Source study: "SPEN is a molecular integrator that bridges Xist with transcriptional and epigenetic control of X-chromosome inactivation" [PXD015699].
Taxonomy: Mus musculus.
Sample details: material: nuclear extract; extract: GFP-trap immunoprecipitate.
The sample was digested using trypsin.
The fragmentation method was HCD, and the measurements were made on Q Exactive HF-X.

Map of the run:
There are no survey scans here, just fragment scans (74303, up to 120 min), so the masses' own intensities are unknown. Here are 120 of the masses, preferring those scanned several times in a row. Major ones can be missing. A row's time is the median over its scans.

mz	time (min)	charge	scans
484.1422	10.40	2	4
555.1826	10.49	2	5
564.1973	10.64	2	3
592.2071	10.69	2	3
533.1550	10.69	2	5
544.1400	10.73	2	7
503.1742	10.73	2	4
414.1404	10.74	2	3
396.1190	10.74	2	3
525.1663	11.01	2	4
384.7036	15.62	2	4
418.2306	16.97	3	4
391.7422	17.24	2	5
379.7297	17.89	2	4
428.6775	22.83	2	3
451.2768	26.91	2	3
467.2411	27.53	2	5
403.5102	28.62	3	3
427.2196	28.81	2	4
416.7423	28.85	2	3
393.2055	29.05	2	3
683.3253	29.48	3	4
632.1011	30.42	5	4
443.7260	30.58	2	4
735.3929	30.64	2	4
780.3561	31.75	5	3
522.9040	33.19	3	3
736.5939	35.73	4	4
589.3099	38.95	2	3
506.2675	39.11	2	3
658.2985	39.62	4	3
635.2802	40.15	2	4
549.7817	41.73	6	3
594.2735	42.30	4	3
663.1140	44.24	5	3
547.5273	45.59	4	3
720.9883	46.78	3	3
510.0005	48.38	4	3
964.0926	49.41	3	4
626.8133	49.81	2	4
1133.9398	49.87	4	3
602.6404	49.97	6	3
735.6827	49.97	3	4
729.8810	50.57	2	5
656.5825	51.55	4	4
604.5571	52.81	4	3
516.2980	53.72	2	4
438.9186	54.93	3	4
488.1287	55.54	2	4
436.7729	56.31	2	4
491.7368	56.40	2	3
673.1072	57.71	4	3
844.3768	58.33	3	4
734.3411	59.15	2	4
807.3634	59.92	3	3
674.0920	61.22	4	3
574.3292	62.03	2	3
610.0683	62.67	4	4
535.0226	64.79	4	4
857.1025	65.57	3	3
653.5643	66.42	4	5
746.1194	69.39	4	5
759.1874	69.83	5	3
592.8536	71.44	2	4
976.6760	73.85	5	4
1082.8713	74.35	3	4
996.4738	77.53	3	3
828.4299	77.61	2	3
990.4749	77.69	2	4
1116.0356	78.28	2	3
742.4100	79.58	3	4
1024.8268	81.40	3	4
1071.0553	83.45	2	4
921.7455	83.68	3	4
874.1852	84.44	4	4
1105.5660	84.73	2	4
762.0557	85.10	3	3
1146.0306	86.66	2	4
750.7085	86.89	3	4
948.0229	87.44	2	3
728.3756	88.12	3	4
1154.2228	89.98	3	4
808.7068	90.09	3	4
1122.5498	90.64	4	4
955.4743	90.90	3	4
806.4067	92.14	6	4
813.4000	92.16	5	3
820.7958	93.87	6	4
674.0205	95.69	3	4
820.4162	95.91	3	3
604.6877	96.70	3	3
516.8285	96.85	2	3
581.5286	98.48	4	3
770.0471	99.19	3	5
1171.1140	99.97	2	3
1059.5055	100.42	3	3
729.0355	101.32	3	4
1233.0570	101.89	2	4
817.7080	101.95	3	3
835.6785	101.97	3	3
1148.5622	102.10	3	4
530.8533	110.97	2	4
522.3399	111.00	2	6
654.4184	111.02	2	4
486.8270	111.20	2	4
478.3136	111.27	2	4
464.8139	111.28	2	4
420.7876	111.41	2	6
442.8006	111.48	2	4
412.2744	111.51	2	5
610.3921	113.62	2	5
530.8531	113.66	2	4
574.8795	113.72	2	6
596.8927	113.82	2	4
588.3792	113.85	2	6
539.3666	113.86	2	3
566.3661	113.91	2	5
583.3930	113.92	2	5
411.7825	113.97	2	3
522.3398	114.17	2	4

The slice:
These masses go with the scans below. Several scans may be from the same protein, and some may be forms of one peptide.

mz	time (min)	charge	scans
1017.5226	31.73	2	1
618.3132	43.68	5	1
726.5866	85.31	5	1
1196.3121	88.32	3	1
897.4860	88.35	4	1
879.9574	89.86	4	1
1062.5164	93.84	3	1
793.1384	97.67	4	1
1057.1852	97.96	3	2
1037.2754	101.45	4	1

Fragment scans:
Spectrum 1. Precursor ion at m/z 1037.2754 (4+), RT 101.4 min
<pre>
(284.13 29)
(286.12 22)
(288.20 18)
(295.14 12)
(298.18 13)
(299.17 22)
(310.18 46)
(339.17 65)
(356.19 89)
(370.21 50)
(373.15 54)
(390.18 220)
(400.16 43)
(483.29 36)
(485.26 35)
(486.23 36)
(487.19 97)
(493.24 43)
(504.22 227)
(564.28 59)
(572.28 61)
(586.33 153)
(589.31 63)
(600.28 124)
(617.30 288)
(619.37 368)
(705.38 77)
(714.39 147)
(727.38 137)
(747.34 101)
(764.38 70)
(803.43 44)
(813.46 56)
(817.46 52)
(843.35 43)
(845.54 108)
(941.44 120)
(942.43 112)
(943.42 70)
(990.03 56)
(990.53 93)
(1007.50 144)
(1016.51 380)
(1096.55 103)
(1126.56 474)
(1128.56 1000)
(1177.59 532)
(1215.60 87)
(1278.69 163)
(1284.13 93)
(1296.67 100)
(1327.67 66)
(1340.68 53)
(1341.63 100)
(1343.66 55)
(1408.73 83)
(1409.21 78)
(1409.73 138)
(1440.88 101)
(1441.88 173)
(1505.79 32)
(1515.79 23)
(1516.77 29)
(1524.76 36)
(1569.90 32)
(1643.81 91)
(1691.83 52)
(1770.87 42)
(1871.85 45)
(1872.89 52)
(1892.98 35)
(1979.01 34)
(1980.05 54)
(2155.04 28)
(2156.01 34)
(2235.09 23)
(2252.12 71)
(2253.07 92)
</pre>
Fragment ions: {"y21 2+": 1126.56, "b5": 617.30, "b4": 504.22, "b3": 390.18, "y13": 1409.73, "b5-NH3": 600.28, "y9": 941.44, "b6-NH3": 747.34, "y12": 1296.67, "b4-NH3": 487.19, "internal QNI": 356.19, "y26 2+": 1408.73, "y13 2+": 705.38, "y21": 2252.12, "b6": 764.38, "a5": 589.31, "y6": 564.28, "b3-NH3": 373.15, "y32 2+": 1691.83, "y17": 1871.85, "y5": 493.24, "y16": 1770.87, "y14": 1524.76, "y20": 2155.04, "y28 2+": 1515.79, "y21-NH3": 2235.09}
Best hit: NFQNIFPPSATLHLSNIPPSVTMDDLKNLFTEAGCSVK, 0.90

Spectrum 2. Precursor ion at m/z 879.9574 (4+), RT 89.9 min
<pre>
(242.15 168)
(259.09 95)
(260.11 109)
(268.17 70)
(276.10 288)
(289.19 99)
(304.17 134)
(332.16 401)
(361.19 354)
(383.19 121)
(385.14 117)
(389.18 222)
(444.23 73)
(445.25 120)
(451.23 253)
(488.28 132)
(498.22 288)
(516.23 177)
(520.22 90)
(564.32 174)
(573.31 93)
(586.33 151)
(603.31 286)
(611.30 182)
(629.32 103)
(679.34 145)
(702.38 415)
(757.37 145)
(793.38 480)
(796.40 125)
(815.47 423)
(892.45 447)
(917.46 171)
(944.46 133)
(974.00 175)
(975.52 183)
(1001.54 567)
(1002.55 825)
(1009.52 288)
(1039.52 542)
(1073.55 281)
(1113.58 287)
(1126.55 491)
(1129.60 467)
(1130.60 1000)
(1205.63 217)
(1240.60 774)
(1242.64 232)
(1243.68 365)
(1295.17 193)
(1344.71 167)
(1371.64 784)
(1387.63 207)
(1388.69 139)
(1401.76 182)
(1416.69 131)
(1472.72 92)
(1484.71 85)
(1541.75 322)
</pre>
Fragment ions: {"b3": 332.16, "y17 2+": 1009.52, "y18 2+": 1073.55, "b22-NH3 2+": 1205.63, "y8": 975.52, "y16 2+": 974.00, "y15 2+": 917.46, "a3": 304.17, "y13 2+": 796.40, "b4": 445.25, "b5": 573.31, "b3-CH4SO": 268.17}
Best hit: M[Oxidation]ALIQLGSVEEAIQALIELHNHDLGENHHLR, 0.90

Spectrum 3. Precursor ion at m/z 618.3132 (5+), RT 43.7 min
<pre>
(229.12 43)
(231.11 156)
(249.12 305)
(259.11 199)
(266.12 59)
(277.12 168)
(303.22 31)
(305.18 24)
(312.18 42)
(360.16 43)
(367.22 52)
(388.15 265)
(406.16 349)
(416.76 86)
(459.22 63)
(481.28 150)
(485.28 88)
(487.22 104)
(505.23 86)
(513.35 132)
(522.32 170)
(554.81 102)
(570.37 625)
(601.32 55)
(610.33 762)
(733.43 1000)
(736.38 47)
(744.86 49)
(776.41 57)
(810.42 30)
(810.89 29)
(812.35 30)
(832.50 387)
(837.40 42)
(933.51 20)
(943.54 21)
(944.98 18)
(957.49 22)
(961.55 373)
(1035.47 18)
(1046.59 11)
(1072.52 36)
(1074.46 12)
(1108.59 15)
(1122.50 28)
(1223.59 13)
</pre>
Fragment ions: {"y4": 522.32, "b2": 266.12, "b13 2+": 744.86, "y13 2+": 736.38, "y2": 312.18, "b15 2+": 837.40, "y9": 1072.52, "y7": 810.42, "y5 2+": 305.18, "y8": 957.49}
Best hit: HQAVQLPREGQEDQGLTKDFSNSPLHR, 0.90

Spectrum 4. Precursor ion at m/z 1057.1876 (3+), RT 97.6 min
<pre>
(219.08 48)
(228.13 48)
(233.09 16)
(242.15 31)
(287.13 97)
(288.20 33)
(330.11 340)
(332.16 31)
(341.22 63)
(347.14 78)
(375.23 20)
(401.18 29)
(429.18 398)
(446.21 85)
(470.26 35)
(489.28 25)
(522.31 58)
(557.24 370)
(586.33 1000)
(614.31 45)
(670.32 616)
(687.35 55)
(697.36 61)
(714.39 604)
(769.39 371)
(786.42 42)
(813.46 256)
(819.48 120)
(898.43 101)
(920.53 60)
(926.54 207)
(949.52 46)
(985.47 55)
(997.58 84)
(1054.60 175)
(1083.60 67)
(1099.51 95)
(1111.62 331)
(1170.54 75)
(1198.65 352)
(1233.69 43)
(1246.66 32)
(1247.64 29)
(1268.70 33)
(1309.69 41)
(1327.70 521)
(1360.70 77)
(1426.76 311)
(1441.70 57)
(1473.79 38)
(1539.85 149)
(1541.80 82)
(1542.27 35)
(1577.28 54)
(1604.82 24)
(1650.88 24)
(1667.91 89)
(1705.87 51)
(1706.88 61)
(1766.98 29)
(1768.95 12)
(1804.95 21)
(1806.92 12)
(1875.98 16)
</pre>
Fragment ions: {"y7": 819.48, "b3": 287.13, "y11": 1360.70, "y9": 1083.60, "y14 13C": 1706.88, "y8": 920.53, "y4": 522.31, "y14": 1705.87, "y12": 1473.79, "y2": 288.20, "y10": 1246.66, "y13": 1604.82, "y15": 1804.95, "y16": 1875.98}
Best hit: SQAFLEMASEEAAVTMINYYTPVTPHLR, 0.90

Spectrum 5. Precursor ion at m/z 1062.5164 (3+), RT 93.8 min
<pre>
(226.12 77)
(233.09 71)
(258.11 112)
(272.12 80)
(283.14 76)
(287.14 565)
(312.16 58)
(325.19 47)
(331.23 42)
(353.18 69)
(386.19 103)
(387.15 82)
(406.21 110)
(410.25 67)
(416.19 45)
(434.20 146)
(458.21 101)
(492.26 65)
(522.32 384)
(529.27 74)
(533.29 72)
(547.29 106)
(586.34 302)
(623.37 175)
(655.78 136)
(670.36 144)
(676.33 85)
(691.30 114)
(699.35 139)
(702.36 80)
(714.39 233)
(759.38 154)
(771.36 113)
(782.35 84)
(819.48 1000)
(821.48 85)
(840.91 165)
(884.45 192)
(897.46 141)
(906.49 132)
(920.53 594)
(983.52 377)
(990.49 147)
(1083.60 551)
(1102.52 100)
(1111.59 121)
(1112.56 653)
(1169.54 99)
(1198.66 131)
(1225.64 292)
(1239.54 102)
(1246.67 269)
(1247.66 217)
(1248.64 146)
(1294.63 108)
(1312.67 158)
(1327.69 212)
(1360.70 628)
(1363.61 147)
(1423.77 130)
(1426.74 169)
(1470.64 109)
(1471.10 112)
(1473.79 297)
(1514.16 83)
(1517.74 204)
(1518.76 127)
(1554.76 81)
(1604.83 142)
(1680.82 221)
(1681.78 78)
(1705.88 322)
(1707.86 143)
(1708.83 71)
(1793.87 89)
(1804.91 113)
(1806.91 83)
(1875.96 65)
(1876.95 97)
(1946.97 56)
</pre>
Relative to scan 4, this peptide measures about 15.99 Da heavier. Recurring here: scan 4's y8, y9, y10, y11, y12, y13, y14 and y16.
Fragment ions: {"y7": 819.48, "y11": 1360.70, "y8": 920.53, "b3": 287.14, "y9": 1083.60, "y4": 522.32, "y14": 1705.88, "y12": 1473.79, "y10": 1246.67, "y5": 623.37, "b4": 434.20, "y13": 1604.83, "a4": 406.21, "b5": 547.29, "b11": 1239.54, "y16 13C": 1876.95, "b6": 676.33, "internal EAA": 272.12, "b5-H2O": 529.27, "internal TM": 233.09, "y7 2+": 410.25, "y16": 1875.96, "b4-H2O": 416.19}
Best hit: SQAFLEM[Oxidation]ASEEAAVTMINYYTPVTPHLR, 0.99

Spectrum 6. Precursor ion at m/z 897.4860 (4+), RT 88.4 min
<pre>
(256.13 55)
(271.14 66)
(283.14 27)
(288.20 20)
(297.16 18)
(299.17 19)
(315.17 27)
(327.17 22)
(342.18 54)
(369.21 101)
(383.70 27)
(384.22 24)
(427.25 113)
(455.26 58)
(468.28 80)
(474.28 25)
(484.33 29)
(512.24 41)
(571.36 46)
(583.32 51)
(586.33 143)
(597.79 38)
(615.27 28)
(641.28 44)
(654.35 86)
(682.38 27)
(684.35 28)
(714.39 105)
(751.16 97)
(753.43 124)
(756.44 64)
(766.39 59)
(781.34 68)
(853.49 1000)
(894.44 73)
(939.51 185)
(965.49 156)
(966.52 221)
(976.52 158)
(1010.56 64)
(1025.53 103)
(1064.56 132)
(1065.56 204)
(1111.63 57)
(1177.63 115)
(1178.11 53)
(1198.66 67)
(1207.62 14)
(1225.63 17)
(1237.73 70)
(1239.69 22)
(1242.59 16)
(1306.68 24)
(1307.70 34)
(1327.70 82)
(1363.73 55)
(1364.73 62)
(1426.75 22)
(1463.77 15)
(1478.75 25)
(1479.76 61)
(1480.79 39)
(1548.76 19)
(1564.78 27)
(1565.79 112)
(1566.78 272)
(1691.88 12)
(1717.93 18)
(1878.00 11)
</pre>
Fragment ions: {"y8": 853.49, "y19 2+": 939.51, "b8": 753.43, "y8 2+": 427.25, "b7": 654.35, "y12": 1237.73, "b3": 271.14, "b11": 1010.56, "y7": 756.44, "b5": 455.26, "b4": 342.18, "b6": 583.32, "y5": 571.36, "y14": 1480.79, "y4": 484.33, "y6-NH3": 682.38, "internal PGQ": 283.14, "internal VQS": 315.17, "internal QAAL": 384.22, "internal PGAT": 327.17, "y2": 288.20, "internal QAV": 299.17, "internal VQS-H2O": 297.16, "y14-NH3": 1463.77, "b13-H2O": 1207.62, "b18-H2O": 1691.88, "y19": 1878.00}
Best hit: AQAALQAVSAVQSGNLSLPGATANEGTLLPGQSPVLR, 0.90

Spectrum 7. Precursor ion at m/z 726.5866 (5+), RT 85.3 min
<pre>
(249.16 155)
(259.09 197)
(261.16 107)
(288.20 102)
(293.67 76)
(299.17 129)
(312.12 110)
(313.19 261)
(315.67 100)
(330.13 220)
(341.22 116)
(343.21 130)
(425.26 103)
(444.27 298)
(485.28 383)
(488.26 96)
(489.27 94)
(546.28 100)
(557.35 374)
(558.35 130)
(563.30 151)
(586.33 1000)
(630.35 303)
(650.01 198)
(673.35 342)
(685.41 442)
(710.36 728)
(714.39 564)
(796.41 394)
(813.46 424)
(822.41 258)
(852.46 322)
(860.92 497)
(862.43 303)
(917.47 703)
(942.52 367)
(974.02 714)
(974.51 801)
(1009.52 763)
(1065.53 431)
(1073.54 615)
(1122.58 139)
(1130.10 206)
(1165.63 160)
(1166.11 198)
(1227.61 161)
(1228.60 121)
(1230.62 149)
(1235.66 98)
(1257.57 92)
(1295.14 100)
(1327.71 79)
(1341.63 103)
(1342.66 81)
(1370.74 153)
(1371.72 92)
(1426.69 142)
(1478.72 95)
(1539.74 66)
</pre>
Against scan 2, the neutral mass is about 112.10 Da heavier. Shared peaks include that scan's y13 2+, y15 2+, y16 2+, y17 2+ and y18 2+. Moved by the same mass: scan 2's b3 to 444.27 (b4 here), b4 to 557.35 (b5 here), b5 to 685.41 (b6 here).
Fragment ions: {"y17 2+": 1009.52, "y16 2+": 974.02, "y15 2+": 917.47, "y18 2+": 1073.54, "y14 2+": 860.92, "b6": 685.41, "y13 2+": 796.41, "b5": 557.35, "y17 3+": 673.35, "y7": 862.43, "b4": 444.27, "internal AIQ": 313.19, "internal EEA": 330.13, "y19 2+": 1130.10, "internal EE": 259.09, "y10": 1227.61, "y20 2+": 1165.63, "b13": 1370.74, "b6 2+": 343.21, "internal QLG": 299.17, "internal EEA-H2O": 312.12, "y3": 425.26, "y11": 1341.63, "y2": 288.20, "y8 2+": 488.26, "y12": 1478.72, "b24 2+": 1327.71}
Best hit: KMALIQLGSVEEAIQALIELHNHDLGENHHLR, 0.99

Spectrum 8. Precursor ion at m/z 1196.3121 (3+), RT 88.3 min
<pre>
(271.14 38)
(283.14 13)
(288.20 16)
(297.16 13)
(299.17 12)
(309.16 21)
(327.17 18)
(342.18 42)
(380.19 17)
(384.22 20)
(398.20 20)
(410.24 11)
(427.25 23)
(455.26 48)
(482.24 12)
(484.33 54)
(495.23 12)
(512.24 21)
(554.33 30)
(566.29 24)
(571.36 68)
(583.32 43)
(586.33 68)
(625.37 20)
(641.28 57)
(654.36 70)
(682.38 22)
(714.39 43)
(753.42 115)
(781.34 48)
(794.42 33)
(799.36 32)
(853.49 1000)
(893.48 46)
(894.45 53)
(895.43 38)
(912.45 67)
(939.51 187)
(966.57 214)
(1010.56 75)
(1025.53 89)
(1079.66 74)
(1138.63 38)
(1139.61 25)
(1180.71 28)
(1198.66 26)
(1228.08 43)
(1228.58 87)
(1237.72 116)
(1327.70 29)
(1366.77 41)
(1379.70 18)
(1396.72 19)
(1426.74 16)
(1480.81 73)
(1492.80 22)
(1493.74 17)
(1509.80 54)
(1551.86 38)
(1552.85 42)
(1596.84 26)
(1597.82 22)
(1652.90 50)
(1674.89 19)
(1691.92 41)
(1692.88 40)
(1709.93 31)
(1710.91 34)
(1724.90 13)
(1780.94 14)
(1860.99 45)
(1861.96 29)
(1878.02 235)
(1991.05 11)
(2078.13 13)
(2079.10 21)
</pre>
The same neutral mass as scan 6, at another charge and at about the same time. The peaks in common include scan 6's y4, y5, y8, y8 2+, y12, y14, y19 and y19 2+.
Fragment ions: {"y8": 853.49, "y19": 1878.02, "y9": 966.57, "y19 2+": 939.51, "y12": 1237.72, "b8": 753.42, "b11": 1010.56, "y10": 1079.66, "y14": 1480.81, "b7": 654.36, "y5": 571.36, "b16": 1509.80, "y4": 484.33, "y16": 1652.90, "b5": 455.26, "b10-H2O": 893.48, "y19-NH3": 1860.99, "b6": 583.32, "y15 13C": 1552.85, "b4": 342.18, "b18-H2O": 1691.92, "y13": 1366.77, "b18-NH3": 1692.88, "b12": 1138.63, "b3": 271.14, "y15": 1551.86, "b18": 1709.93, "y5-NH3": 554.33, "y11": 1180.71, "b17": 1596.84, "b6-NH3": 566.29, "y8 2+": 427.25, "internal QAAL": 384.22, "internal PGATA": 398.20, "b15": 1396.72, "internal PGAT": 327.17, "b15-NH3": 1379.70, "y2": 288.20, "y18": 1780.94, "internal PGQ": 283.14, "y21": 2078.13, "internal QAV": 299.17}
Best hit: AQAALQAVSAVQSGNLSLPGATANEGTLLPGQSPVLR, 0.99

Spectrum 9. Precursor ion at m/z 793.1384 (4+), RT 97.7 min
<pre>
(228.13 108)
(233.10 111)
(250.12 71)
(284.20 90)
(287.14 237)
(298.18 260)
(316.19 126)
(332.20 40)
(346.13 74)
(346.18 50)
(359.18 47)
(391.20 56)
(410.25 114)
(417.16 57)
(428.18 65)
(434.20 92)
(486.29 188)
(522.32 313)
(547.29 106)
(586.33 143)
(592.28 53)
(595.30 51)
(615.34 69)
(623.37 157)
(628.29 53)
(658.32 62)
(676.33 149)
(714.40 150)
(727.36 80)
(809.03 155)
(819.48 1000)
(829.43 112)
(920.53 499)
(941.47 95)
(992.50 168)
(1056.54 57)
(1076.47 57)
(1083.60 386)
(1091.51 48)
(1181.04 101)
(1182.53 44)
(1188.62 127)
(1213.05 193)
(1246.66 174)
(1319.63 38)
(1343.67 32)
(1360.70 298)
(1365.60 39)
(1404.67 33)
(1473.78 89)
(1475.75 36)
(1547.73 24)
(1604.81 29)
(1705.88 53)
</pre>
The same neutral mass as scan 4, at another charge and at about the same time. The peaks in common include that scan's y4, y7, y8, y9, y10, y11, y12 and y14.
Fragment ions: {"y7": 819.48, "y8": 920.53, "y9": 1083.60, "y4": 522.32, "y11": 1360.70, "internal TPV": 298.18, "b3": 287.14, "y10": 1246.66, "b6": 676.33, "y7 2+": 410.25, "internal TM": 233.10, "internal IN": 228.13, "b5": 547.29, "b4": 434.20, "y12": 1473.78, "internal SEE": 346.13, "b6-H2O": 658.32, "b10-H2O": 1076.47, "internal ASEE": 417.16, "internal INY": 391.20, "y14": 1705.88, "internal TMI": 346.18, "internal MIN": 359.18, "internal AFL": 332.20, "b13": 1365.60, "y11-NH3": 1343.67}
Best hit: SQAFLEMASEEAAVTMINYYTPVTPHLR, 0.99

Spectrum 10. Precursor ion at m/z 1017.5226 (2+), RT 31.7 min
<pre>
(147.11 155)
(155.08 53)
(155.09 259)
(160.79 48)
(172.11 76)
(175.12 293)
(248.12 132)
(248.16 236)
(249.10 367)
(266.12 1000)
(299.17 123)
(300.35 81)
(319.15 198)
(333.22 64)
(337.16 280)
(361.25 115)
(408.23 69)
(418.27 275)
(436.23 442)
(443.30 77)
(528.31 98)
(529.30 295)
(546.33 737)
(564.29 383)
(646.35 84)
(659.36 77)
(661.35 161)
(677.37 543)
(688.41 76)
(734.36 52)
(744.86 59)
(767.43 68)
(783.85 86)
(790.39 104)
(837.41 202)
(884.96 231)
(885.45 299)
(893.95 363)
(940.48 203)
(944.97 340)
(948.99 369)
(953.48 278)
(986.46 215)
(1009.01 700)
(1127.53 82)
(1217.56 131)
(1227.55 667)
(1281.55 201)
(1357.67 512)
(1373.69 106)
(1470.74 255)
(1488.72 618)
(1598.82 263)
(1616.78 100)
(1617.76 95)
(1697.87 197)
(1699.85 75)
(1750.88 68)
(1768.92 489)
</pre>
Against scan 3, this peptide measures about 1053.50 Da lighter. Recurring here: scan 3's b2, b13 2+ and b15 2+.
Fragment ions: {"b2": 266.12, "y5": 546.33, "parent-NH3 2+": 1009.01, "b13": 1488.72, "b6": 677.37, "y12": 1357.67, "y16": 1768.92, "b4": 436.23, "b5": 564.29, "y17 2+": 948.99, "b2-NH3": 249.10, "b16 2+": 893.95, "y5-NH3": 529.30, "b3": 337.16, "y4": 418.27, "y14": 1598.82, "y13": 1470.74, "y2": 248.16, "y16 2+": 884.96, "y17-NH3 2+": 940.48, "b15 2+": 837.41, "b3-H2O": 319.15, "y15": 1697.87, "y6": 661.35, "y1": 147.11, "b2-H2O": 248.12, "internal QAV": 299.17, "y3": 361.25, "b12": 1373.69, "y7": 790.39, "b14": 1616.78, "y5-H2O": 528.31, "b6-H2O": 659.36, "a4": 408.23, "b13 2+": 744.86}
Best hit: HQAVQLPREGQEDQGLTK, 0.99

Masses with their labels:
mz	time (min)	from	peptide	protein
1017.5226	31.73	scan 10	HQAVQLPREGQEDQGLTK	Ptbp3
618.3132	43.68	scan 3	HQAVQLPREGQEDQGLTKDFSNSPLHR	Ptbp3
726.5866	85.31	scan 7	KMALIQLGSVEEAIQALIELHNHDLGENHHLR	Ptbp3
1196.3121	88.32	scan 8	AQAALQAVSAVQSGNLSLPGATANEGTLLPGQSPVLR	Ptbp3
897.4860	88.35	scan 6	AQAALQAVSAVQSGNLSLPGATANEGTLLPGQSPVLR	Ptbp3
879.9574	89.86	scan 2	M[Oxidation]ALIQLGSVEEAIQALIELHNHDLGENHHLR	Ptbp3
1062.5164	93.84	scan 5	SQAFLEM[Oxidation]ASEEAAVTMINYYTPVTPHLR	Ptbp3
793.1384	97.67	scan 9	SQAFLEMASEEAAVTMINYYTPVTPHLR	Ptbp3
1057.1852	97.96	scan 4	SQAFLEMASEEAAVTMINYYTPVTPHLR	Ptbp3
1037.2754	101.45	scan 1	NFQNIFPPSATLHLSNIPPSVTMDDLKNLFTEAGCSVK	Ptbp3

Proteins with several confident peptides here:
- Scans 1, 2, 3, 4, 5, 6, 7, 8, 9 and 10: 7 peptides of Polypyrimidine tract-binding protein 3 (Ptbp3, Q8BHD7). These scans cover residues 66-93, 118-154, 403-429, 437-474 and 484-515 of its 523 residues.